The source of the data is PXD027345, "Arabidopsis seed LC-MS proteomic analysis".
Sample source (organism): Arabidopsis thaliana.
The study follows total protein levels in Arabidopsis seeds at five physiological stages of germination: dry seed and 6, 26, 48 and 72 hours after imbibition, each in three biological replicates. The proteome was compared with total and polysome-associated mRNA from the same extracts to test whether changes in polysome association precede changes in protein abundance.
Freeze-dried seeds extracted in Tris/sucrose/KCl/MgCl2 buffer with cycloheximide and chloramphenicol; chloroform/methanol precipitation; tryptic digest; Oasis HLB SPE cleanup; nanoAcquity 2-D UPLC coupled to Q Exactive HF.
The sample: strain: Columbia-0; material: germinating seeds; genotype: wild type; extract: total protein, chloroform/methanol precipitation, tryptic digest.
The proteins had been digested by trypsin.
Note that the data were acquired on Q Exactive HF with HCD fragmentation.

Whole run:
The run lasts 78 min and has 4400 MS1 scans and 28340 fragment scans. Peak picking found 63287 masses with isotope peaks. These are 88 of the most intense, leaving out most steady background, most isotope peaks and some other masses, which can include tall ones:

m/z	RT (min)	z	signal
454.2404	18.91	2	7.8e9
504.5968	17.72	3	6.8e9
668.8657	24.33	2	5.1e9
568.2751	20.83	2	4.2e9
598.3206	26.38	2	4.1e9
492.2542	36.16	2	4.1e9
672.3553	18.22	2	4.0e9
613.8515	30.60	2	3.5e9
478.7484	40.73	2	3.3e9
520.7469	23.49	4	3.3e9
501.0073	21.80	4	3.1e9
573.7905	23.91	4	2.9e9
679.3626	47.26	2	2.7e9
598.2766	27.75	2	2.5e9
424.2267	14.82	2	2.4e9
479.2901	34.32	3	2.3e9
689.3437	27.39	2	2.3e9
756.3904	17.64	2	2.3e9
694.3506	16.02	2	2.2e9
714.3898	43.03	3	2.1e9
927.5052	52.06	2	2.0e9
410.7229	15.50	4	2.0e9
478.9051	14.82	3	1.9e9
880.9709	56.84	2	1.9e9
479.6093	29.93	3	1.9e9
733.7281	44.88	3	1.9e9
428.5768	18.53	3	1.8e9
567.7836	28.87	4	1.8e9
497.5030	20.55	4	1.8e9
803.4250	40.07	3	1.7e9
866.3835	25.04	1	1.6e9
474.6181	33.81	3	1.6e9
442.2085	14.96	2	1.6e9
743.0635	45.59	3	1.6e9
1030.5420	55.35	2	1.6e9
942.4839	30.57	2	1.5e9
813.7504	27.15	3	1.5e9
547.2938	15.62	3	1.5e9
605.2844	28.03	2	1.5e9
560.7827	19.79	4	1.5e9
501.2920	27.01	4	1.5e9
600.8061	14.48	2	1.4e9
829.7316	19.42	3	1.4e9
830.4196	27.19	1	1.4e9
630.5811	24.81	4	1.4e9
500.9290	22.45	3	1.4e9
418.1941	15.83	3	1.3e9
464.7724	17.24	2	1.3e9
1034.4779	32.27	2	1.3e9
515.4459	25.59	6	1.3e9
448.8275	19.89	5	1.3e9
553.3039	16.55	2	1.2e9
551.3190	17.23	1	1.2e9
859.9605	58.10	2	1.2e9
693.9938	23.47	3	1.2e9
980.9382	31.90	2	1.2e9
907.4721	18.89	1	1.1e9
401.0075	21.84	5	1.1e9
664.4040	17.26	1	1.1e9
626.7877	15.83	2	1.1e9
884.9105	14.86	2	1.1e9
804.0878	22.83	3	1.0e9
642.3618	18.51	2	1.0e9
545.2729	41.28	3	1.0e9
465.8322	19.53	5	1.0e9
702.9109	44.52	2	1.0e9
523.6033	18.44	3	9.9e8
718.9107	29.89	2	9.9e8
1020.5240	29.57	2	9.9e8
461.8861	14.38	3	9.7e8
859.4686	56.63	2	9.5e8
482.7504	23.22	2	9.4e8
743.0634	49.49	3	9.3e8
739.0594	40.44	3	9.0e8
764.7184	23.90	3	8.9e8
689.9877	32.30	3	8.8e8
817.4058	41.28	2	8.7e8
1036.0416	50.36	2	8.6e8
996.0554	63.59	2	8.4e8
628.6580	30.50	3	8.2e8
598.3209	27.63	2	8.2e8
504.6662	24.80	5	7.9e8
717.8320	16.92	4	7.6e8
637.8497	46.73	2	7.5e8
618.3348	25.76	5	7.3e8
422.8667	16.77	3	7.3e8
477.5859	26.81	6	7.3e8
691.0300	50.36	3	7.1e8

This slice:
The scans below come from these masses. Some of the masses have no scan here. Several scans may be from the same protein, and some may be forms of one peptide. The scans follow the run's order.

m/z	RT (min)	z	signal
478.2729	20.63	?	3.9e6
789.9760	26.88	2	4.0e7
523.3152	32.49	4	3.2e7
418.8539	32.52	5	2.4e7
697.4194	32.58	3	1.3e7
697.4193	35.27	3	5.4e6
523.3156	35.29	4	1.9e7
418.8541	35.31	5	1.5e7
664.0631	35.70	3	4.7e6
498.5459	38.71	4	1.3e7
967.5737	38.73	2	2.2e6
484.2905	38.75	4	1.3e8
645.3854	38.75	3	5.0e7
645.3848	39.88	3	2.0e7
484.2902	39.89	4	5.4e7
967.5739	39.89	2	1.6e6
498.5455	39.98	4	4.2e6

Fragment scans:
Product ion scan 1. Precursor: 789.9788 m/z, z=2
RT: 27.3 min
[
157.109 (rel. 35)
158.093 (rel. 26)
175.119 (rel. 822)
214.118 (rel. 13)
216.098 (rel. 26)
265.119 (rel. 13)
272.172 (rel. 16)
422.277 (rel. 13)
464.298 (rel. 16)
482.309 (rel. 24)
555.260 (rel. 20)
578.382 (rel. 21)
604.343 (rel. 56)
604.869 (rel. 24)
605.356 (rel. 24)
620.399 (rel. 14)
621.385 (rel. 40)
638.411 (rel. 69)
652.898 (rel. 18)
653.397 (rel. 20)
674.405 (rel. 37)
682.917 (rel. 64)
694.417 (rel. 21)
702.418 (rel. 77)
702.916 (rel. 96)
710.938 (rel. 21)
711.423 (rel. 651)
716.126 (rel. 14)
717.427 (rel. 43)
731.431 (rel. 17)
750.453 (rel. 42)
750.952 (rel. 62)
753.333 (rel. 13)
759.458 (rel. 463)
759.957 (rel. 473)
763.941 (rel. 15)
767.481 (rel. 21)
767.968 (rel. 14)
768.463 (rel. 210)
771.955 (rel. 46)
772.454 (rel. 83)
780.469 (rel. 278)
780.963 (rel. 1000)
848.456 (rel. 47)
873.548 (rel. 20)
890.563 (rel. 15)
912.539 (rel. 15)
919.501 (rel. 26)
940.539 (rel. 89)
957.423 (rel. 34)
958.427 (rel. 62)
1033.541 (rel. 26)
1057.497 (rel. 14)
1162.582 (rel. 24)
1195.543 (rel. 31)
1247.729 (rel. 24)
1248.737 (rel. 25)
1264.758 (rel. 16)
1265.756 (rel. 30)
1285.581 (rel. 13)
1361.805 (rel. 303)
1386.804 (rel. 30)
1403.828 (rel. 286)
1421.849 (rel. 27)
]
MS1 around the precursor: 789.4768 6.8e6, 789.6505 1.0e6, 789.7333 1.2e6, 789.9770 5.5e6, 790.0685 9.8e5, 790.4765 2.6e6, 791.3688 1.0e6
Shortlist:
1. VNGPFGVIRPPLRR isolated at M+1 - toss-up
Protein: 12S seed storage protein CRB (CRB, P15456), if the peptide is right
Annotated peaks:
[
157.109 (rel. 35) y1-H2O
158.093 (rel. 26) y1-NH3
175.119 (rel. 822) y1
214.118 (rel. 13) b2
216.098 (rel. 26) ?
265.119 (rel. 13) ?
272.172 (rel. 16) ?
422.277 (rel. 13) ?
464.298 (rel. 16) internal-IRPP
482.309 (rel. 24) ?
555.260 (rel. 20) b6-NH3
578.382 (rel. 21) ?
604.343 (rel. 56) ?
604.869 (rel. 24) ?
605.356 (rel. 24) ?
620.399 (rel. 14) ?
621.385 (rel. 40) y5-NH3
638.411 (rel. 69) y5
652.898 (rel. 18) ?
653.397 (rel. 20) ?
674.405 (rel. 37) y12-NH3(2+)
682.917 (rel. 64) y12(2+)
694.417 (rel. 21) ?
702.418 (rel. 77) b13(2+)
702.916 (rel. 96) b13(2+)+i
710.938 (rel. 21) ?
711.423 (rel. 651) ?
716.126 (rel. 14) ?
717.427 (rel. 43) ?
731.431 (rel. 17) y13-NH3(2+)
750.453 (rel. 42) ?
750.952 (rel. 62) ?
753.333 (rel. 13) ?
759.458 (rel. 463) ?
759.957 (rel. 473) ?
763.941 (rel. 15) ?
767.481 (rel. 21) ?
767.968 (rel. 14) ?
768.463 (rel. 210) ?
771.955 (rel. 46) ?
772.454 (rel. 83) ?
780.469 (rel. 278) parent-H2O(2+)
780.963 (rel. 1000) parent-NH3(2+)
848.456 (rel. 47) ?
873.548 (rel. 20) ?
890.563 (rel. 15) y7-NH3
912.539 (rel. 15) a9
919.501 (rel. 26) ?
940.539 (rel. 89) b9
957.423 (rel. 34) ?
958.427 (rel. 62) ?
1033.541 (rel. 26) ?
1057.497 (rel. 14) ?
1162.582 (rel. 24) ?
1195.543 (rel. 31) ?
1247.729 (rel. 24) b12
1248.737 (rel. 25) b12+i
1264.758 (rel. 16) ?
1265.756 (rel. 30) ?
1285.581 (rel. 13) ?
1361.805 (rel. 303) ?
1386.804 (rel. 30) b13-NH3
1403.828 (rel. 286) b13
1421.849 (rel. 27) ?
]

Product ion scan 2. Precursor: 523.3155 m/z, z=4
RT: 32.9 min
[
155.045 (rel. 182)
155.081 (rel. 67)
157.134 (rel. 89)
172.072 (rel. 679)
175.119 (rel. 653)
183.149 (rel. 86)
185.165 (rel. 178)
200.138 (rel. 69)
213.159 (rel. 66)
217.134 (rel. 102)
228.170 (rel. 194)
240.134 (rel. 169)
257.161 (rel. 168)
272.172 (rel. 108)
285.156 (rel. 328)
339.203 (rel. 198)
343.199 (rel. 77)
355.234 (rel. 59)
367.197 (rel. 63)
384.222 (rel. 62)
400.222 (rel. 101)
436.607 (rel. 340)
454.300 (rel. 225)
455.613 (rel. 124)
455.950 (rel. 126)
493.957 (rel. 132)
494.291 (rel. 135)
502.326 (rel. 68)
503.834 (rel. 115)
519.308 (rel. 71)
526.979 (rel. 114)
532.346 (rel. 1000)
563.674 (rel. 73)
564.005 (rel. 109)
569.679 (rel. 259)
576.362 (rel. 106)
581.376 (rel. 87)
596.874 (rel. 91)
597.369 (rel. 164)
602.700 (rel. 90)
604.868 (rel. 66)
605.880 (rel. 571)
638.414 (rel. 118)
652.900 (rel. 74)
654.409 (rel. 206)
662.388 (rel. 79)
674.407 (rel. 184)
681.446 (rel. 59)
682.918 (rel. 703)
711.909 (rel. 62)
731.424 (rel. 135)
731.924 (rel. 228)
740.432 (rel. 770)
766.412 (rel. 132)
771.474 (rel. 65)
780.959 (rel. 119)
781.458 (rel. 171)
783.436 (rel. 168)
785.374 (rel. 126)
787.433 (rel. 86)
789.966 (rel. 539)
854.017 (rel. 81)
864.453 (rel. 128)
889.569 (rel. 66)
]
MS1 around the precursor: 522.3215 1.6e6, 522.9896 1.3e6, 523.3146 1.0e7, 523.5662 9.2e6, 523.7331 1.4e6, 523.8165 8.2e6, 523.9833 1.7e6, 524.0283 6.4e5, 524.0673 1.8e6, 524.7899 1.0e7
Shortlist:
1. GNIVKVN[Deamidated]GPFGVIRPPLRR - near certain
Protein: 12S seed storage protein CRB (CRB, P15456)
Annotated peaks:
[
155.045 (rel. 182) b2-NH3
155.081 (rel. 67) internal-GP
157.134 (rel. 89) ?
172.072 (rel. 679) b2
175.119 (rel. 653) y1
183.149 (rel. 86) ?
185.165 (rel. 178) internal-IV-CO
200.138 (rel. 69) ?
213.159 (rel. 66) internal-IV
217.134 (rel. 102) ?
228.170 (rel. 194) internal-VK
240.134 (rel. 169) ?
257.161 (rel. 168) a3
272.172 (rel. 108) ?
285.156 (rel. 328) b3
339.203 (rel. 198) ?
343.199 (rel. 77) internal-KVN[Deamidated]
355.234 (rel. 59) y9(3+)
367.197 (rel. 63) b4-NH3
384.222 (rel. 62) b4
400.222 (rel. 101) internal-KVN[Deamidated]G
436.607 (rel. 340) y11(3+)
454.300 (rel. 225) y7(2+)
455.613 (rel. 124) y12(3+)
455.950 (rel. 126) y12(3+)+i
493.957 (rel. 132) y13(3+)
494.291 (rel. 135) y13(3+)+i
502.326 (rel. 68) ?
503.834 (rel. 115) y8(2+)
519.308 (rel. 71) ?
526.979 (rel. 114) y14(3+)
532.346 (rel. 1000) y9(2+)
563.674 (rel. 73) ?
564.005 (rel. 109) ?
569.679 (rel. 259) y15(3+)
576.362 (rel. 106) ?
581.376 (rel. 87) ?
596.874 (rel. 91) ?
597.369 (rel. 164) y10-NH3(2+)
602.700 (rel. 90) y16(3+)
604.868 (rel. 66) ?
605.880 (rel. 571) y10(2+)
638.414 (rel. 118) y5
652.900 (rel. 74) ?
654.409 (rel. 206) y11(2+)
662.388 (rel. 79) ?
674.407 (rel. 184) y12-NH3(2+)
681.446 (rel. 59) ?
682.918 (rel. 703) y12(2+)
711.909 (rel. 62) ?
731.424 (rel. 135) ?
731.924 (rel. 228) y13-NH3(2+)
740.432 (rel. 770) y13(2+)
766.412 (rel. 132) b8-NH3
771.474 (rel. 65) ?
780.959 (rel. 119) ?
781.458 (rel. 171) y14-NH3(2+)
783.436 (rel. 168) b8
785.374 (rel. 126) ?
787.433 (rel. 86) ?
789.966 (rel. 539) y14(2+)
854.017 (rel. 81) y15(2+)
864.453 (rel. 128) ?
889.569 (rel. 66) ?
]

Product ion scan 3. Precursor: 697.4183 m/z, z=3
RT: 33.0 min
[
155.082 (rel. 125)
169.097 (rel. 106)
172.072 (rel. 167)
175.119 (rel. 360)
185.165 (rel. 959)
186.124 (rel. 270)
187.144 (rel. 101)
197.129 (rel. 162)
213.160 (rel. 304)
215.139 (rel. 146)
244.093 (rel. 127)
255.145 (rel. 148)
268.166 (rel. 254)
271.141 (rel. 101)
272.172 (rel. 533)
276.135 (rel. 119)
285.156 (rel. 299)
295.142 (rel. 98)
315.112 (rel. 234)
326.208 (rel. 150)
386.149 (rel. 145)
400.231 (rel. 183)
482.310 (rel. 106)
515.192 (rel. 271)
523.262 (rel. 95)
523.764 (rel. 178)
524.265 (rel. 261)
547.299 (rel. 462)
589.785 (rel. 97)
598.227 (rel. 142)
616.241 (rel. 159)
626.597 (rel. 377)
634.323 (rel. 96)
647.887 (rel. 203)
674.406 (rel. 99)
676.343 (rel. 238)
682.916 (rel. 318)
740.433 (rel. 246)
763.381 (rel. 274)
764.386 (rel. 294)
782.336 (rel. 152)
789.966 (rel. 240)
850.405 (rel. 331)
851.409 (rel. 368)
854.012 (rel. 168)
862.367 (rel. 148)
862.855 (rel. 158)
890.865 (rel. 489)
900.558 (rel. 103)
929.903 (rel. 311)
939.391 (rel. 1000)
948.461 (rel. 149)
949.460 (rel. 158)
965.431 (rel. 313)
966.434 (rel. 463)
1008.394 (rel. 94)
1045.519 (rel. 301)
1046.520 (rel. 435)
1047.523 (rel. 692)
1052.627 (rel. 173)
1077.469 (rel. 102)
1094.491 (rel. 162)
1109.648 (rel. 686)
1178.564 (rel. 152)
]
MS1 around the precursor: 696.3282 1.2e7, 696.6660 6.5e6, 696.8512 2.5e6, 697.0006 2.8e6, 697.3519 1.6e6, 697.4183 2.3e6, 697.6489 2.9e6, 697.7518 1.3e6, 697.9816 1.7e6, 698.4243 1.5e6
The same neutral mass as scan 2, at another charge and at about the same time. Shared peaks include that scan's b2, b3, y1, y12(2+), y13(2+), y14(2+) and y15(2+).
Shortlist:
1. GNIVKVN[Deamidated]GPFGVIRPPLRR - very likely
Protein: 12S seed storage protein CRB (CRB, P15456)
Annotated peaks:
[
155.082 (rel. 125) ?
169.097 (rel. 106) ?
172.072 (rel. 167) b2
175.119 (rel. 360) y1
185.165 (rel. 959) ?
186.124 (rel. 270) ?
187.144 (rel. 101) ?
197.129 (rel. 162) ?
213.160 (rel. 304) ?
215.139 (rel. 146) ?
244.093 (rel. 127) ?
255.145 (rel. 148) ?
268.166 (rel. 254) ?
271.141 (rel. 101) ?
272.172 (rel. 533) ?
276.135 (rel. 119) ?
285.156 (rel. 299) b3
295.142 (rel. 98) ?
315.112 (rel. 234) ?
326.208 (rel. 150) ?
386.149 (rel. 145) ?
400.231 (rel. 183) ?
482.310 (rel. 106) ?
515.192 (rel. 271) ?
523.262 (rel. 95) ?
523.764 (rel. 178) ?
524.265 (rel. 261) ?
547.299 (rel. 462) ?
589.785 (rel. 97) ?
598.227 (rel. 142) ?
616.241 (rel. 159) ?
626.597 (rel. 377) ?
634.323 (rel. 96) ?
647.887 (rel. 203) ?
674.406 (rel. 99) y12-NH3(2+)
676.343 (rel. 238) ?
682.916 (rel. 318) y12(2+)
740.433 (rel. 246) y13(2+)
763.381 (rel. 274) ?
764.386 (rel. 294) ?
782.336 (rel. 152) ?
789.966 (rel. 240) y14(2+)
850.405 (rel. 331) ?
851.409 (rel. 368) ?
854.012 (rel. 168) y15(2+)
862.367 (rel. 148) ?
862.855 (rel. 158) ?
890.865 (rel. 489) ?
900.558 (rel. 103) ?
929.903 (rel. 311) ?
939.391 (rel. 1000) ?
948.461 (rel. 149) ?
949.460 (rel. 158) ?
965.431 (rel. 313) ?
966.434 (rel. 463) ?
1008.394 (rel. 94) ?
1045.519 (rel. 301) ?
1046.520 (rel. 435) ?
1047.523 (rel. 692) ?
1052.627 (rel. 173) ?
1077.469 (rel. 102) ?
1094.491 (rel. 162) ?
1109.648 (rel. 686) ?
1178.564 (rel. 152) ?
]

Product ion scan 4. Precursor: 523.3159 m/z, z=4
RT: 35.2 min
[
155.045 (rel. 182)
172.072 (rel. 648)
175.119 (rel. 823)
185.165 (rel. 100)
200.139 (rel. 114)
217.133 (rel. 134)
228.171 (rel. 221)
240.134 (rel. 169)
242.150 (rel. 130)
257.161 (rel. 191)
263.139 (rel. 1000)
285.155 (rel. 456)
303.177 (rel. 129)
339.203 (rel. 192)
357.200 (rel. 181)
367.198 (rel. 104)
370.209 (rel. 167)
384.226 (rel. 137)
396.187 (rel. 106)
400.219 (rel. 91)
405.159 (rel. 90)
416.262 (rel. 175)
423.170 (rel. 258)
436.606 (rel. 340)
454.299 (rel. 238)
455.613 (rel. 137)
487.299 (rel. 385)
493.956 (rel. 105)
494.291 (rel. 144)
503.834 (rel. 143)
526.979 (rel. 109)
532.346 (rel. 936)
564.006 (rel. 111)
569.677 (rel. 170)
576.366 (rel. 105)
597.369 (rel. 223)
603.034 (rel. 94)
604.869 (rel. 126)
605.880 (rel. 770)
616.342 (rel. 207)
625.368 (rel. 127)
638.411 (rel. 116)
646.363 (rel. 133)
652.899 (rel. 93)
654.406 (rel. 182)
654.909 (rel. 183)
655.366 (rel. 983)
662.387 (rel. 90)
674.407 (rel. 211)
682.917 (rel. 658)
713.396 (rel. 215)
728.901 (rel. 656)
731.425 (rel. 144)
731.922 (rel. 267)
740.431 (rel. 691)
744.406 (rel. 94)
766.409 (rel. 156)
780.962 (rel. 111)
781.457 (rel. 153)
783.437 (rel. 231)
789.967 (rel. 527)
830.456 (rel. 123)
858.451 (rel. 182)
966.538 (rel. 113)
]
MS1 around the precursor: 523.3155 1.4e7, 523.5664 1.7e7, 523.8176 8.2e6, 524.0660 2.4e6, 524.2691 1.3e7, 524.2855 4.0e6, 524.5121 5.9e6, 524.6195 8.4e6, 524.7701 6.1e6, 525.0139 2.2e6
Same neutral mass as scan 3, at another charge, but 2 min later. The peaks in common include scan 3's b2, b3, y1, y12(2+), y13(2+) and y14(2+).
Shortlist:
1. GNIVKVN[Deamidated]GPFGVIRPPLRR - near certain
Protein: 12S seed storage protein CRB (CRB, P15456)
Annotated peaks:
[
155.045 (rel. 182) b2-NH3
172.072 (rel. 648) b2
175.119 (rel. 823) y1
185.165 (rel. 100) ?
200.139 (rel. 114) ?
217.133 (rel. 134) ?
228.171 (rel. 221) internal-VK
240.134 (rel. 169) ?
242.150 (rel. 130) ?
257.161 (rel. 191) a3
263.139 (rel. 1000) ?
285.155 (rel. 456) b3
303.177 (rel. 129) ?
339.203 (rel. 192) ?
357.200 (rel. 181) ?
367.198 (rel. 104) b4-NH3
370.209 (rel. 167) ?
384.226 (rel. 137) b4
396.187 (rel. 106) ?
400.219 (rel. 91) internal-KVN[Deamidated]G
405.159 (rel. 90) ?
416.262 (rel. 175) ?
423.170 (rel. 258) ?
436.606 (rel. 340) y11(3+)
454.299 (rel. 238) y7(2+)
455.613 (rel. 137) y12(3+)
487.299 (rel. 385) ?
493.956 (rel. 105) y13(3+)
494.291 (rel. 144) y13(3+)+i
503.834 (rel. 143) y8(2+)
526.979 (rel. 109) y14(3+)
532.346 (rel. 936) y9(2+)
564.006 (rel. 111) ?
569.677 (rel. 170) y15(3+)
576.366 (rel. 105) ?
597.369 (rel. 223) y10-NH3(2+)
603.034 (rel. 94) ?
604.869 (rel. 126) ?
605.880 (rel. 770) y10(2+)
616.342 (rel. 207) ?
625.368 (rel. 127) ?
638.411 (rel. 116) y5
646.363 (rel. 133) ?
652.899 (rel. 93) ?
654.406 (rel. 182) y11(2+)
654.909 (rel. 183) y11(2+)+i
655.366 (rel. 983) ?
662.387 (rel. 90) ?
674.407 (rel. 211) y12-NH3(2+)
682.917 (rel. 658) y12(2+)
713.396 (rel. 215) ?
728.901 (rel. 656) ?
731.425 (rel. 144) ?
731.922 (rel. 267) y13-NH3(2+)
740.431 (rel. 691) y13(2+)
744.406 (rel. 94) ?
766.409 (rel. 156) b8-NH3
780.962 (rel. 111) ?
781.457 (rel. 153) y14-NH3(2+)
783.437 (rel. 231) b8
789.967 (rel. 527) y14(2+)
830.456 (rel. 123) ?
858.451 (rel. 182) ?
966.538 (rel. 113) ?
]

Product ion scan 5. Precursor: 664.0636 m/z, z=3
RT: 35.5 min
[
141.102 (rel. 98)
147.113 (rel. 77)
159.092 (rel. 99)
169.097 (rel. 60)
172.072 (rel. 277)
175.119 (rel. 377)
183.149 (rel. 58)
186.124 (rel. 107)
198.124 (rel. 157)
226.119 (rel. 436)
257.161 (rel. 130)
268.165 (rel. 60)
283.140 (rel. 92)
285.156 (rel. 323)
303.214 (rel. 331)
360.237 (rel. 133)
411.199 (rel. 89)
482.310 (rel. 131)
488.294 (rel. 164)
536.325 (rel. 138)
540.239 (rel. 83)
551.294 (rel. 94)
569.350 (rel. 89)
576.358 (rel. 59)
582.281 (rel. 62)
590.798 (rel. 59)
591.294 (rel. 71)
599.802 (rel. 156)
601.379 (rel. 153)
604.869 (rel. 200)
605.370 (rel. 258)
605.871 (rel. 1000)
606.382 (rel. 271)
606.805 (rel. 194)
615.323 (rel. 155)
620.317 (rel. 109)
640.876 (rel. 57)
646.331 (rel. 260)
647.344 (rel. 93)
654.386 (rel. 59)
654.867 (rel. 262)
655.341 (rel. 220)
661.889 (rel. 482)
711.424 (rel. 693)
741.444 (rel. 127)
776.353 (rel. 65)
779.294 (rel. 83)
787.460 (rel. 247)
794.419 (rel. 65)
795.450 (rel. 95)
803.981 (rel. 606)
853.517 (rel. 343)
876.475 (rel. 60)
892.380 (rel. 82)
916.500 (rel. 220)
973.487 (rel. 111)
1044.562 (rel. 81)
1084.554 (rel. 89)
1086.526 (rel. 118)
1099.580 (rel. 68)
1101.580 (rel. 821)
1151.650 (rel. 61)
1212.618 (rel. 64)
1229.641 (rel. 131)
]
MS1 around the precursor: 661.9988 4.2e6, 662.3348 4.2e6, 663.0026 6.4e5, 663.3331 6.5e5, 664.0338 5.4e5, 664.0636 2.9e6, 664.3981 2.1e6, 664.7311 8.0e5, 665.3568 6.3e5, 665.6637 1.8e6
Relative to scan 2, the neutral mass is about 100.06 Da lighter. The peaks in common include scan 2's b2, b3 and y1. Shifted by that mass, divided by the ion's charge: scan 2's y15(2+) to 803.981 (y14(2+) here), y16(3+) to 569.350 (y15(3+) here).
Shortlist:
1. GNIVK[Carbamidomethyl]VNGPFGVIRPPLR - very likely
Protein: 12S seed storage protein CRB (CRB, P15456)
Annotated peaks:
[
141.102 (rel. 98) ?
147.113 (rel. 77) ?
159.092 (rel. 99) ?
169.097 (rel. 60) ?
172.072 (rel. 277) b2
175.119 (rel. 377) y1
183.149 (rel. 58) ?
186.124 (rel. 107) ?
198.124 (rel. 157) ?
226.119 (rel. 436) ?
257.161 (rel. 130) a3
268.165 (rel. 60) ?
283.140 (rel. 92) ?
285.156 (rel. 323) b3
303.214 (rel. 331) ?
360.237 (rel. 133) ?
411.199 (rel. 89) ?
482.310 (rel. 131) y4
488.294 (rel. 164) ?
536.325 (rel. 138) ?
540.239 (rel. 83) ?
551.294 (rel. 94) ?
569.350 (rel. 89) y15(3+)
576.358 (rel. 59) y10(2+)
582.281 (rel. 62) ?
590.798 (rel. 59) ?
591.294 (rel. 71) ?
599.802 (rel. 156) ?
601.379 (rel. 153) ?
604.869 (rel. 200) y11(2+)
605.370 (rel. 258) y11(2+)+i
605.871 (rel. 1000) ?
606.382 (rel. 271) ?
606.805 (rel. 194) ?
615.323 (rel. 155) ?
620.317 (rel. 109) ?
640.876 (rel. 57) ?
646.331 (rel. 260) ?
647.344 (rel. 93) ?
654.386 (rel. 59) ?
654.867 (rel. 262) ?
655.341 (rel. 220) ?
661.889 (rel. 482) y12(2+)
711.424 (rel. 693) y13(2+)
741.444 (rel. 127) ?
776.353 (rel. 65) ?
779.294 (rel. 83) ?
787.460 (rel. 247) ?
794.419 (rel. 65) ?
795.450 (rel. 95) ?
803.981 (rel. 606) y14(2+)
853.517 (rel. 343) y15(2+)
876.475 (rel. 60) ?
892.380 (rel. 82) ?
916.500 (rel. 220) ?
973.487 (rel. 111) ?
1044.562 (rel. 81) ?
1084.554 (rel. 89) ?
1086.526 (rel. 118) ?
1099.580 (rel. 68) ?
1101.580 (rel. 821) ?
1151.650 (rel. 61) ?
1212.618 (rel. 64) ?
1229.641 (rel. 131) ?
]

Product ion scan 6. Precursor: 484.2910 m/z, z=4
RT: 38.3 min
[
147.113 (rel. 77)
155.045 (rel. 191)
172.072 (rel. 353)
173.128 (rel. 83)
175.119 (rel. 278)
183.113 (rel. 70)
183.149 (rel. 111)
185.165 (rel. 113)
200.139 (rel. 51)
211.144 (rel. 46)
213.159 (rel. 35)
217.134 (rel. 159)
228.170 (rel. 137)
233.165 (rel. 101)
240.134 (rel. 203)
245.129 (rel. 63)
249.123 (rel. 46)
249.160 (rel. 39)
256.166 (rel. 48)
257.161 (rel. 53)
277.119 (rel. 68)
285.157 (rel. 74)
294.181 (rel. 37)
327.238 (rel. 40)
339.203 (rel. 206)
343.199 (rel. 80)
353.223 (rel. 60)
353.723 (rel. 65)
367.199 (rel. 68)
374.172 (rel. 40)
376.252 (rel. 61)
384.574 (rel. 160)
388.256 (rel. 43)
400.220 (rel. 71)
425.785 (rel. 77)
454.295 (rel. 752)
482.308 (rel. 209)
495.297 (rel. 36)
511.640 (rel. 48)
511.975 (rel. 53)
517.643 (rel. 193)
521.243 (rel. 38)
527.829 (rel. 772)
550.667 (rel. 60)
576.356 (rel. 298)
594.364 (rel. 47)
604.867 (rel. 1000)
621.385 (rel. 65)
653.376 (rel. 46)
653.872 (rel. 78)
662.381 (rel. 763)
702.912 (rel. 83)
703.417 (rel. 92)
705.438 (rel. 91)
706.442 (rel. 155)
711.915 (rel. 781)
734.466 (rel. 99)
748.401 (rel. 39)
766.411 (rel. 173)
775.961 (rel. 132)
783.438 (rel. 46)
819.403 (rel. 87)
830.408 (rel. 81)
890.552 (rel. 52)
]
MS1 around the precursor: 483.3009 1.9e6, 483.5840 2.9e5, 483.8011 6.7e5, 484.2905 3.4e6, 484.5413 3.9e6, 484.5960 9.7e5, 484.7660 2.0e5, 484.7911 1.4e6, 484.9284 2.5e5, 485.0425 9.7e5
Against scan 5, the neutral mass is about 56.03 Da lighter. Recurring here: that scan's b2, b3, y1, y4, y10(2+) and y11(2+). Shifted by that mass, divided by the ion's charge: that scan's y14(2+) to 775.961, y15(3+) to 550.667.
Shortlist:
1. GNIVKVN[Deamidated]GPFGVIRPPLR - near certain
Protein: 12S seed storage protein CRB (CRB, P15456)
Annotated peaks:
[
147.113 (rel. 77) ?
155.045 (rel. 191) b2-NH3
172.072 (rel. 353) b2
173.128 (rel. 83) ?
175.119 (rel. 278) y1
183.113 (rel. 70) ?
183.149 (rel. 111) internal-PL-CO
185.165 (rel. 113) internal-IV-CO
200.139 (rel. 51) ?
211.144 (rel. 46) internal-PL
213.159 (rel. 35) internal-IV
217.134 (rel. 159) internal-PF-CO
228.170 (rel. 137) internal-VK
233.165 (rel. 101) ?
240.134 (rel. 203) ?
245.129 (rel. 63) internal-PF
249.123 (rel. 46) ?
249.160 (rel. 39) ?
256.166 (rel. 48) ?
257.161 (rel. 53) a3
277.119 (rel. 68) ?
285.157 (rel. 74) b3
294.181 (rel. 37) ?
327.238 (rel. 40) internal-VKV
339.203 (rel. 206) ?
343.199 (rel. 80) internal-KVN[Deamidated]
353.223 (rel. 60) ?
353.723 (rel. 65) ?
367.199 (rel. 68) b4-NH3
374.172 (rel. 40) ?
376.252 (rel. 61) y6(2+)
384.574 (rel. 160) y10(3+)
388.256 (rel. 43) ?
400.220 (rel. 71) internal-KVN[Deamidated]G
425.785 (rel. 77) y7(2+)
454.295 (rel. 752) y8(2+)
482.308 (rel. 209) y4
495.297 (rel. 36) b5-NH3
511.640 (rel. 48) ?
511.975 (rel. 53) ?
517.643 (rel. 193) y14(3+)
521.243 (rel. 38) ?
527.829 (rel. 772) y9(2+)
550.667 (rel. 60) y15(3+)
576.356 (rel. 298) y10(2+)
594.364 (rel. 47) b6-NH3
604.867 (rel. 1000) y11(2+)
621.385 (rel. 65) y5-NH3
653.376 (rel. 46) ?
653.872 (rel. 78) y12-NH3(2+)
662.381 (rel. 763) y12(2+)
702.912 (rel. 83) ?
703.417 (rel. 92) ?
705.438 (rel. 91) ?
706.442 (rel. 155) ?
711.915 (rel. 781) y13(2+)
734.466 (rel. 99) y6-NH3
748.401 (rel. 39) ?
766.411 (rel. 173) b8-NH3
775.961 (rel. 132) y14(2+)
783.438 (rel. 46) b8
819.403 (rel. 87) ?
830.408 (rel. 81) ?
890.552 (rel. 52) y8-NH3
]

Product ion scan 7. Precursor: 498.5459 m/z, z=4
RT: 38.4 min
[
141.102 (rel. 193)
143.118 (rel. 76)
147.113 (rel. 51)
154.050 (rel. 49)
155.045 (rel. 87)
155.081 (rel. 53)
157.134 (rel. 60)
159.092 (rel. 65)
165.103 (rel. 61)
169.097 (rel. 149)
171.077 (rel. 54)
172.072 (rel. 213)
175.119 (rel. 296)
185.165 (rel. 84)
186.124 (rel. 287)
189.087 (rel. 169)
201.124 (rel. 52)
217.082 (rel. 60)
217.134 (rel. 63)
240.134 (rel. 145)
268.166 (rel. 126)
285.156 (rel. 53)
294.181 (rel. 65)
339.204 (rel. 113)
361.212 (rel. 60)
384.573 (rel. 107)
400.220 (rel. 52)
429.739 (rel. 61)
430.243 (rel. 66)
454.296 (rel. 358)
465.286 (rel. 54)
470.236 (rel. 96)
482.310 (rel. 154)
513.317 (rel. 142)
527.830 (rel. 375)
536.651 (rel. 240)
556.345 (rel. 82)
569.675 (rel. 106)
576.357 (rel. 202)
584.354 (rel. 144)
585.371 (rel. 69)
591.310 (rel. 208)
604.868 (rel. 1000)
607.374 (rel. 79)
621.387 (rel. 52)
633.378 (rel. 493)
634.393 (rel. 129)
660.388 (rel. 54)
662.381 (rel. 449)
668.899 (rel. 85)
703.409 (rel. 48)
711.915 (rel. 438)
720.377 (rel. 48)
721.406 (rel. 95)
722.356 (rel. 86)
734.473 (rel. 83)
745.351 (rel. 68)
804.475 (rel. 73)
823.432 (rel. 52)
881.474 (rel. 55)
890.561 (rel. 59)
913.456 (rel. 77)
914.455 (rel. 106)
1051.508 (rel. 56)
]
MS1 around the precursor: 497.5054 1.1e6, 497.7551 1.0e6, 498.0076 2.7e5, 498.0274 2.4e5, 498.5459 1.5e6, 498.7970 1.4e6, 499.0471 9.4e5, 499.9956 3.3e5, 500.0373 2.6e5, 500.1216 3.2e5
Compared with scan 5, the neutral mass is about 0.99 Da heavier. Recurring here: that scan's b2, b3, y1, y4, y10(2+) and y11(2+). Shifted by that mass, divided by the ion's charge: scan 5's y14(2+) to 804.475, y15(3+) to 569.675.
Shortlist:
1. GNIVK[Carboxymethyl]VNGPFGVIRPPLR - likely
Protein: 12S seed storage protein CRB (CRB, P15456), if the peptide is right
Annotated peaks:
[
141.102 (rel. 193) ?
143.118 (rel. 76) ?
147.113 (rel. 51) ?
154.050 (rel. 49) ?
155.045 (rel. 87) b2-NH3
155.081 (rel. 53) internal-GP
157.134 (rel. 60) ?
159.092 (rel. 65) ?
165.103 (rel. 61) ?
169.097 (rel. 149) ?
171.077 (rel. 54) ?
172.072 (rel. 213) b2
175.119 (rel. 296) y1
185.165 (rel. 84) ?
186.124 (rel. 287) ?
189.087 (rel. 169) ?
201.124 (rel. 52) ?
217.082 (rel. 60) ?
217.134 (rel. 63) ?
240.134 (rel. 145) ?
268.166 (rel. 126) ?
285.156 (rel. 53) b3
294.181 (rel. 65) ?
339.204 (rel. 113) ?
361.212 (rel. 60) ?
384.573 (rel. 107) y10(3+)
400.220 (rel. 52) internal-K[Carboxymethyl]VN
429.739 (rel. 61) ?
430.243 (rel. 66) ?
454.296 (rel. 358) y8(2+)
465.286 (rel. 54) y4-NH3
470.236 (rel. 96) ?
482.310 (rel. 154) y4
513.317 (rel. 142) ?
527.830 (rel. 375) y9(2+)
536.651 (rel. 240) y14(3+)
556.345 (rel. 82) ?
569.675 (rel. 106) y15(3+)
576.357 (rel. 202) y10(2+)
584.354 (rel. 144) ?
585.371 (rel. 69) ?
591.310 (rel. 208) ?
604.868 (rel. 1000) y11(2+)
607.374 (rel. 79) y16(3+)
621.387 (rel. 52) y5-NH3
633.378 (rel. 493) ?
634.393 (rel. 129) ?
660.388 (rel. 54) ?
662.381 (rel. 449) ?
668.899 (rel. 85) ?
703.409 (rel. 48) ?
711.915 (rel. 438) ?
720.377 (rel. 48) ?
721.406 (rel. 95) ?
722.356 (rel. 86) ?
734.473 (rel. 83) y6-NH3
745.351 (rel. 68) ?
804.475 (rel. 73) y14(2+)
823.432 (rel. 52) b8-NH3
881.474 (rel. 55) ?
890.561 (rel. 59) y8-NH3
913.456 (rel. 77) ?
914.455 (rel. 106) ?
1051.508 (rel. 56) ?
]

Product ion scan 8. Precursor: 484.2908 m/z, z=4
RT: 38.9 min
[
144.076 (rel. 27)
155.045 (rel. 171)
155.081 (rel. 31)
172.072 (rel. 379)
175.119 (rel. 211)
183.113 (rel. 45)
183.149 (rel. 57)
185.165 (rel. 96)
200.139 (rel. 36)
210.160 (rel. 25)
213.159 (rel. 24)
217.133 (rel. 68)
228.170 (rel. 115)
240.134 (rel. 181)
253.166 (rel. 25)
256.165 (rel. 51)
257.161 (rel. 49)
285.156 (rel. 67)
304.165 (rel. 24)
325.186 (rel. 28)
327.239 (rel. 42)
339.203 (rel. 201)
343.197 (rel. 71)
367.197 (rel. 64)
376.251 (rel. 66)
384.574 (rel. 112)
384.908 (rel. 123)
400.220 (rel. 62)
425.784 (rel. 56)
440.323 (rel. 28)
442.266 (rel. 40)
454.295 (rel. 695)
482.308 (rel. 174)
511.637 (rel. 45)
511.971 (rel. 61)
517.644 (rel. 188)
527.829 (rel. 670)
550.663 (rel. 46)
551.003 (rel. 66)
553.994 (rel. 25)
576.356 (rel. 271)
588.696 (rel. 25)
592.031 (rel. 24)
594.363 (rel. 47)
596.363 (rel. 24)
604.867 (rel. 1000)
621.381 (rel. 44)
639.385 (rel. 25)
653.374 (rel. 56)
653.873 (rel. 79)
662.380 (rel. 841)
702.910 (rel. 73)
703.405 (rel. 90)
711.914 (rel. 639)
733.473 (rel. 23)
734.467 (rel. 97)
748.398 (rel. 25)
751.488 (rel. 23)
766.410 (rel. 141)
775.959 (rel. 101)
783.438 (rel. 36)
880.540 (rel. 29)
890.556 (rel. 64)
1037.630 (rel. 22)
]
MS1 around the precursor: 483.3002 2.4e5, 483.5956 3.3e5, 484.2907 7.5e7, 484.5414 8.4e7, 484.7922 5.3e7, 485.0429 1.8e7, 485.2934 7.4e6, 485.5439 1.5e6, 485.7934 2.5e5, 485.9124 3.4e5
Same precursor as scan 6. The peaks in common include that scan's y10(2+), y10(3+), y11(2+), y12(2+), y13(2+), y14(2+), y14(3+) and y15(3+).
Shortlist:
1. GNIVKVN[Deamidated]GPFGVIRPPLR - near certain
Protein: 12S seed storage protein CRB (CRB, P15456)
Annotated peaks:
[
144.076 (rel. 27) a2
155.045 (rel. 171) b2-NH3
155.081 (rel. 31) internal-GP
172.072 (rel. 379) b2
175.119 (rel. 211) y1
183.113 (rel. 45) ?
183.149 (rel. 57) ?
185.165 (rel. 96) internal-IV-CO
200.139 (rel. 36) ?
210.160 (rel. 25) ?
213.159 (rel. 24) internal-IV
217.133 (rel. 68) ?
228.170 (rel. 115) internal-VK
240.134 (rel. 181) ?
253.166 (rel. 25) ?
256.165 (rel. 51) ?
257.161 (rel. 49) a3
285.156 (rel. 67) b3
304.165 (rel. 24) internal-FGV
325.186 (rel. 28) ?
327.239 (rel. 42) internal-VKV
339.203 (rel. 201) ?
343.197 (rel. 71) internal-KVN[Deamidated]
367.197 (rel. 64) b4-NH3
376.251 (rel. 66) y6(2+)
384.574 (rel. 112) y10(3+)
384.908 (rel. 123) y10(3+)+i
400.220 (rel. 62) internal-KVN[Deamidated]G
425.784 (rel. 56) y7(2+)
440.323 (rel. 28) internal-IVKV
442.266 (rel. 40) internal-VKVN[Deamidated]
454.295 (rel. 695) y8(2+)
482.308 (rel. 174) y4
511.637 (rel. 45) ?
511.971 (rel. 61) ?
517.644 (rel. 188) y14(3+)
527.829 (rel. 670) y9(2+)
550.663 (rel. 46) y15(3+)
551.003 (rel. 66) y15(3+)+i
553.994 (rel. 25) ?
576.356 (rel. 271) y10(2+)
588.696 (rel. 25) ?
592.031 (rel. 24) ?
594.363 (rel. 47) b6-NH3
596.363 (rel. 24) ?
604.867 (rel. 1000) y11(2+)
621.381 (rel. 44) y5-NH3
639.385 (rel. 25) ?
653.374 (rel. 56) ?
653.873 (rel. 79) ?
662.380 (rel. 841) y12(2+)
702.910 (rel. 73) ?
703.405 (rel. 90) y13-NH3(2+)
711.914 (rel. 639) y13(2+)
733.473 (rel. 23) ?
734.467 (rel. 97) y6-NH3
748.398 (rel. 25) ?
751.488 (rel. 23) y6
766.410 (rel. 141) b8-NH3
775.959 (rel. 101) y14(2+)
783.438 (rel. 36) b8
880.540 (rel. 29) ?
890.556 (rel. 64) y8-NH3
1037.630 (rel. 22) y9-NH3
]

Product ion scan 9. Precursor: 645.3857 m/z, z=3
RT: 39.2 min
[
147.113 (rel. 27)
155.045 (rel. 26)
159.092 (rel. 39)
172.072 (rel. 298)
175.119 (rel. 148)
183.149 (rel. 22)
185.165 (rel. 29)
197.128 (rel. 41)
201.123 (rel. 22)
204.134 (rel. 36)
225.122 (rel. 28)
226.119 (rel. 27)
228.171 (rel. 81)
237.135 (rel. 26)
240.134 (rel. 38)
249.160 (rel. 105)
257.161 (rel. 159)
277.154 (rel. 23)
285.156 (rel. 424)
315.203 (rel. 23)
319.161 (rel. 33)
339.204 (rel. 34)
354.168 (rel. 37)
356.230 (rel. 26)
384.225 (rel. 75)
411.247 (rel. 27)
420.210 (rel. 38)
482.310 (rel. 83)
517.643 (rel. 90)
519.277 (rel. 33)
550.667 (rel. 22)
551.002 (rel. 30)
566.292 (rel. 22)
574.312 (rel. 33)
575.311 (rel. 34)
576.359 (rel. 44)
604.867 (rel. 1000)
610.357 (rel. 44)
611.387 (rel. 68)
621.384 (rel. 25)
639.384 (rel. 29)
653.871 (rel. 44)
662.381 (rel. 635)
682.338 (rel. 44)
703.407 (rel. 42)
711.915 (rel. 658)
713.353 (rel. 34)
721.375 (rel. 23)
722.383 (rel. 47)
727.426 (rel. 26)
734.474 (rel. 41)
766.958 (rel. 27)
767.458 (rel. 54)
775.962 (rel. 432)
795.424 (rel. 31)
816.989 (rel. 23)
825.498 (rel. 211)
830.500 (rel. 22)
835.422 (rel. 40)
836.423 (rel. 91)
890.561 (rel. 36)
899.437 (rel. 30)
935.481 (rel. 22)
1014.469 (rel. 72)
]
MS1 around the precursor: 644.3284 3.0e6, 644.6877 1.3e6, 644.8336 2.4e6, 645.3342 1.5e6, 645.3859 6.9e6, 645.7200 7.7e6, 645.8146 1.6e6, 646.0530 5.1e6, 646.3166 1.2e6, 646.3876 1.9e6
Same neutral mass as scan 6, in a different charge state. Shared peaks include scan 6's y1, y4, y10(2+), y11(2+), y12(2+), y13(2+), y14(2+) and y15(3+).
Shortlist:
1. GNIVKVN[Deamidated]GPFGVIRPPLR - near certain
Protein: 12S seed storage protein CRB (CRB, P15456)
Annotated peaks:
[
147.113 (rel. 27) ?
155.045 (rel. 26) b2-NH3
159.092 (rel. 39) ?
172.072 (rel. 298) b2
175.119 (rel. 148) y1
183.149 (rel. 22) ?
185.165 (rel. 29) ?
197.128 (rel. 41) ?
201.123 (rel. 22) ?
204.134 (rel. 36) ?
225.122 (rel. 28) ?
226.119 (rel. 27) ?
228.171 (rel. 81) internal-VK
237.135 (rel. 26) ?
240.134 (rel. 38) ?
249.160 (rel. 105) ?
257.161 (rel. 159) a3
277.154 (rel. 23) ?
285.156 (rel. 424) b3
315.203 (rel. 23) ?
319.161 (rel. 33) ?
339.204 (rel. 34) ?
354.168 (rel. 37) ?
356.230 (rel. 26) a4
384.225 (rel. 75) b4
411.247 (rel. 27) ?
420.210 (rel. 38) ?
482.310 (rel. 83) y4
517.643 (rel. 90) ?
519.277 (rel. 33) ?
550.667 (rel. 22) y15(3+)
551.002 (rel. 30) y15(3+)+i
566.292 (rel. 22) ?
574.312 (rel. 33) ?
575.311 (rel. 34) ?
576.359 (rel. 44) y10(2+)
604.867 (rel. 1000) y11(2+)
610.357 (rel. 44) ?
611.387 (rel. 68) b6
621.384 (rel. 25) y5-NH3
639.384 (rel. 29) parent-H2O(3+)
653.871 (rel. 44) y12-NH3(2+)
662.381 (rel. 635) y12(2+)
682.338 (rel. 44) ?
703.407 (rel. 42) y13-NH3(2+)
711.915 (rel. 658) y13(2+)
713.353 (rel. 34) ?
721.375 (rel. 23) ?
722.383 (rel. 47) ?
727.426 (rel. 26) ?
734.474 (rel. 41) y6-NH3
766.958 (rel. 27) ?
767.458 (rel. 54) ?
775.962 (rel. 432) y14(2+)
795.424 (rel. 31) ?
816.989 (rel. 23) y15-NH3(2+)
825.498 (rel. 211) y15(2+)
830.500 (rel. 22) ?
835.422 (rel. 40) ?
836.423 (rel. 91) ?
890.561 (rel. 36) y8-NH3
899.437 (rel. 30) ?
935.481 (rel. 22) ?
1014.469 (rel. 72) ?
]

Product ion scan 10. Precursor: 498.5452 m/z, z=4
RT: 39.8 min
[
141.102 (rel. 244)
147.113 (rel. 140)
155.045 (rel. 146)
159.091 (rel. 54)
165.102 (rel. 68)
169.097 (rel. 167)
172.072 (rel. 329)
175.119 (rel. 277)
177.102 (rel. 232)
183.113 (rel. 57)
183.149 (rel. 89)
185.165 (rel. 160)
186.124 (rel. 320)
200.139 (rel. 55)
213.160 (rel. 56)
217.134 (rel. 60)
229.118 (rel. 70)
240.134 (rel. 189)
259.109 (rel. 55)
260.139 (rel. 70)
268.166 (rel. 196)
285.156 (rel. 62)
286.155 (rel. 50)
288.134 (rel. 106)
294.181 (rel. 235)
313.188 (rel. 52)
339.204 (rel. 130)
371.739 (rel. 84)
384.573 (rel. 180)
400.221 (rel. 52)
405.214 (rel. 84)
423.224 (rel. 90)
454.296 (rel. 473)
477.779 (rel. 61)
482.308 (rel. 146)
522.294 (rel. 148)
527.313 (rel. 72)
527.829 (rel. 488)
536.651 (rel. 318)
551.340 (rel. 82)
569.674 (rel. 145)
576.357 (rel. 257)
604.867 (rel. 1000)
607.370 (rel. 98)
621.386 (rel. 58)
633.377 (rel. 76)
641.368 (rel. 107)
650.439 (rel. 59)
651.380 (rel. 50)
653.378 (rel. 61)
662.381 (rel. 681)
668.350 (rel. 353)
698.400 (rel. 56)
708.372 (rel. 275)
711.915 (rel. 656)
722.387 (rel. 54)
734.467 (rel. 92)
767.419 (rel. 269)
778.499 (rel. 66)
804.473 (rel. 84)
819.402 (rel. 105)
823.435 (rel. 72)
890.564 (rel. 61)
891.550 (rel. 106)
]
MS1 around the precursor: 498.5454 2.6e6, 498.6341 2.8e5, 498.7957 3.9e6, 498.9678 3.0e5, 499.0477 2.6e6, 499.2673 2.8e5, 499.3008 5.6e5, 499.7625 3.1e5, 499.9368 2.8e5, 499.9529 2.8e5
Compared with scan 5, the neutral mass is about 0.98 Da heavier. Recurring here: scan 5's b2, b3, y1, y4, y10(2+) and y11(2+). Shifted by that mass, divided by the ion's charge: that scan's y14(2+) to 804.473, y15(3+) to 569.674.
Shortlist:
1. GNIVK[Carboxymethyl]VNGPFGVIRPPLR - likely
Protein: 12S seed storage protein CRB (CRB, P15456), if the peptide is right
Annotated peaks:
[
141.102 (rel. 244) ?
147.113 (rel. 140) ?
155.045 (rel. 146) b2-NH3
159.091 (rel. 54) ?
165.102 (rel. 68) ?
169.097 (rel. 167) ?
172.072 (rel. 329) b2
175.119 (rel. 277) y1
177.102 (rel. 232) ?
183.113 (rel. 57) ?
183.149 (rel. 89) ?
185.165 (rel. 160) internal-IV-CO
186.124 (rel. 320) ?
200.139 (rel. 55) ?
213.160 (rel. 56) internal-IV
217.134 (rel. 60) ?
229.118 (rel. 70) ?
240.134 (rel. 189) ?
259.109 (rel. 55) ?
260.139 (rel. 70) ?
268.166 (rel. 196) ?
285.156 (rel. 62) b3
286.155 (rel. 50) ?
288.134 (rel. 106) ?
294.181 (rel. 235) ?
313.188 (rel. 52) ?
339.204 (rel. 130) ?
371.739 (rel. 84) ?
384.573 (rel. 180) y10(3+)
400.221 (rel. 52) internal-K[Carboxymethyl]VN
405.214 (rel. 84) ?
423.224 (rel. 90) ?
454.296 (rel. 473) y8(2+)
477.779 (rel. 61) ?
482.308 (rel. 146) y4
522.294 (rel. 148) ?
527.313 (rel. 72) ?
527.829 (rel. 488) y9(2+)
536.651 (rel. 318) y14(3+)
551.340 (rel. 82) ?
569.674 (rel. 145) y15(3+)
576.357 (rel. 257) y10(2+)
604.867 (rel. 1000) y11(2+)
607.370 (rel. 98) y16(3+)
621.386 (rel. 58) y5-NH3
633.377 (rel. 76) ?
641.368 (rel. 107) ?
650.439 (rel. 59) ?
651.380 (rel. 50) b6-H2O
653.378 (rel. 61) y12-NH3(2+)
662.381 (rel. 681) ?
668.350 (rel. 353) ?
698.400 (rel. 56) ?
708.372 (rel. 275) ?
711.915 (rel. 656) ?
722.387 (rel. 54) ?
734.467 (rel. 92) y6-NH3
767.419 (rel. 269) ?
778.499 (rel. 66) ?
804.473 (rel. 84) y14(2+)
819.402 (rel. 105) ?
823.435 (rel. 72) b8-NH3
890.564 (rel. 61) y8-NH3
891.550 (rel. 106) ?
]

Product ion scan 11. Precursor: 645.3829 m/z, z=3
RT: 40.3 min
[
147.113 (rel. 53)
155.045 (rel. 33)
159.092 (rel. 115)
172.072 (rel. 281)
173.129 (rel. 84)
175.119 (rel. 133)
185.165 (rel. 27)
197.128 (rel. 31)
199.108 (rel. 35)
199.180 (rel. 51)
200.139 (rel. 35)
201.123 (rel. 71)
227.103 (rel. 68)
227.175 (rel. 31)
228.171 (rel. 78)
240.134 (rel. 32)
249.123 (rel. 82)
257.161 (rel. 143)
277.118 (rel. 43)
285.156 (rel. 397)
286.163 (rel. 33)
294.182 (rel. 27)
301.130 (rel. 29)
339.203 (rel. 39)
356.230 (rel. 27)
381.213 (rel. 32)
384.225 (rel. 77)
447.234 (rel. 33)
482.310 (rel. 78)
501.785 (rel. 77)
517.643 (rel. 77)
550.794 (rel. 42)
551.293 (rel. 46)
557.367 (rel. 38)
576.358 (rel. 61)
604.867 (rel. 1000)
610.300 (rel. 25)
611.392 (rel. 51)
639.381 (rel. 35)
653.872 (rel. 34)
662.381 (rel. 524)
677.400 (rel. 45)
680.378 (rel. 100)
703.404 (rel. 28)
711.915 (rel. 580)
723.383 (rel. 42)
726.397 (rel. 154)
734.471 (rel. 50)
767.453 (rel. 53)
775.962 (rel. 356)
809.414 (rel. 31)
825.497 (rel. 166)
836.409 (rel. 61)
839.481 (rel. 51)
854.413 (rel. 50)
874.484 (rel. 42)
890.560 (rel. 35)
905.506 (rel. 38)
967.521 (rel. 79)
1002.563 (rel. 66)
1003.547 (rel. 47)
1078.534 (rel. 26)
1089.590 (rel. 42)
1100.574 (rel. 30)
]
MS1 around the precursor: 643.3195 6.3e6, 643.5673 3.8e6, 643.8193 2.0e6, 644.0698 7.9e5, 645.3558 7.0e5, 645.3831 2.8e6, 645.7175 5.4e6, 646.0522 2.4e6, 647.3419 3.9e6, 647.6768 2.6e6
The same neutral mass as scan 8, in a different charge state. The peaks in common include that scan's b3, y1, y4, y10(2+), y11(2+), y12(2+), y13(2+) and y14(2+).
Shortlist:
1. GNIVKVN[Deamidated]GPFGVIRPPLR - near certain
Protein: 12S seed storage protein CRB (CRB, P15456)
Annotated peaks:
[
147.113 (rel. 53) ?
155.045 (rel. 33) b2-NH3
159.092 (rel. 115) ?
172.072 (rel. 281) b2
173.129 (rel. 84) ?
175.119 (rel. 133) y1
185.165 (rel. 27) ?
197.128 (rel. 31) ?
199.108 (rel. 35) ?
199.180 (rel. 51) ?
200.139 (rel. 35) ?
201.123 (rel. 71) ?
227.103 (rel. 68) ?
227.175 (rel. 31) ?
228.171 (rel. 78) internal-VK
240.134 (rel. 32) ?
249.123 (rel. 82) ?
257.161 (rel. 143) a3
277.118 (rel. 43) ?
285.156 (rel. 397) b3
286.163 (rel. 33) ?
294.182 (rel. 27) ?
301.130 (rel. 29) ?
339.203 (rel. 39) ?
356.230 (rel. 27) a4
381.213 (rel. 32) ?
384.225 (rel. 77) b4
447.234 (rel. 33) ?
482.310 (rel. 78) y4
501.785 (rel. 77) ?
517.643 (rel. 77) ?
550.794 (rel. 42) ?
551.293 (rel. 46) ?
557.367 (rel. 38) ?
576.358 (rel. 61) y10(2+)
604.867 (rel. 1000) y11(2+)
610.300 (rel. 25) ?
611.392 (rel. 51) b6
639.381 (rel. 35) parent-H2O(3+)
653.872 (rel. 34) y12-NH3(2+)
662.381 (rel. 524) y12(2+)
677.400 (rel. 45) ?
680.378 (rel. 100) ?
703.404 (rel. 28) y13-NH3(2+)
711.915 (rel. 580) y13(2+)
723.383 (rel. 42) ?
726.397 (rel. 154) ?
734.471 (rel. 50) y6-NH3
767.453 (rel. 53) y14-NH3(2+)
775.962 (rel. 356) y14(2+)
809.414 (rel. 31) ?
825.497 (rel. 166) y15(2+)
836.409 (rel. 61) ?
839.481 (rel. 51) ?
854.413 (rel. 50) ?
874.484 (rel. 42) ?
890.560 (rel. 35) y8-NH3
905.506 (rel. 38) ?
967.521 (rel. 79) ?
1002.563 (rel. 66) ?
1003.547 (rel. 47) ?
1078.534 (rel. 26) ?
1089.590 (rel. 42) ?
1100.574 (rel. 30) ?
]

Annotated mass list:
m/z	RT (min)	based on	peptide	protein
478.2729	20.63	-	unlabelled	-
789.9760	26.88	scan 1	VNGPFGVIRPPLRR isolated at M+1 (uncertain)	CRB, if the peptide is right
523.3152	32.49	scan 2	GNIVKVN[Deamidated]GPFGVIRPPLRR	CRB
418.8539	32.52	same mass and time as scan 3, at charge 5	GNIVKVN[Deamidated]GPFGVIRPPLRR	CRB
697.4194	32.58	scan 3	GNIVKVN[Deamidated]GPFGVIRPPLRR	CRB
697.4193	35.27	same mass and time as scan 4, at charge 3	GNIVKVN[Deamidated]GPFGVIRPPLRR	CRB
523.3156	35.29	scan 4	GNIVKVN[Deamidated]GPFGVIRPPLRR	CRB
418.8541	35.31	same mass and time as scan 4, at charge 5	GNIVKVN[Deamidated]GPFGVIRPPLRR	CRB
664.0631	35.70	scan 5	GNIVK[Carbamidomethyl]VNGPFGVIRPPLR	CRB
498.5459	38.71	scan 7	GNIVK[Carboxymethyl]VNGPFGVIRPPLR (uncertain)	CRB, if the peptide is right
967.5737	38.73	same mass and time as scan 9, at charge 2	GNIVKVN[Deamidated]GPFGVIRPPLR	CRB
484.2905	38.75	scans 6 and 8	GNIVKVN[Deamidated]GPFGVIRPPLR	CRB
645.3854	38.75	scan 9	GNIVKVN[Deamidated]GPFGVIRPPLR	CRB
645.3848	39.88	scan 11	GNIVKVN[Deamidated]GPFGVIRPPLR	CRB
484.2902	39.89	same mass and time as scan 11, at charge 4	GNIVKVN[Deamidated]GPFGVIRPPLR	CRB
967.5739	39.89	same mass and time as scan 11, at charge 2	GNIVKVN[Deamidated]GPFGVIRPPLR	CRB
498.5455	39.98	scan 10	GNIVK[Carboxymethyl]VNGPFGVIRPPLR (uncertain)	CRB, if the peptide is right

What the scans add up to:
- Scans 2, 3, 4, 5, 6, 8, 9 and 11: 2 peptides of 12S seed storage protein CRB (CRB, P15456). These scans cover residues 239-257 of its 455 residues. Scans 1, 7 and 10 may belong here too.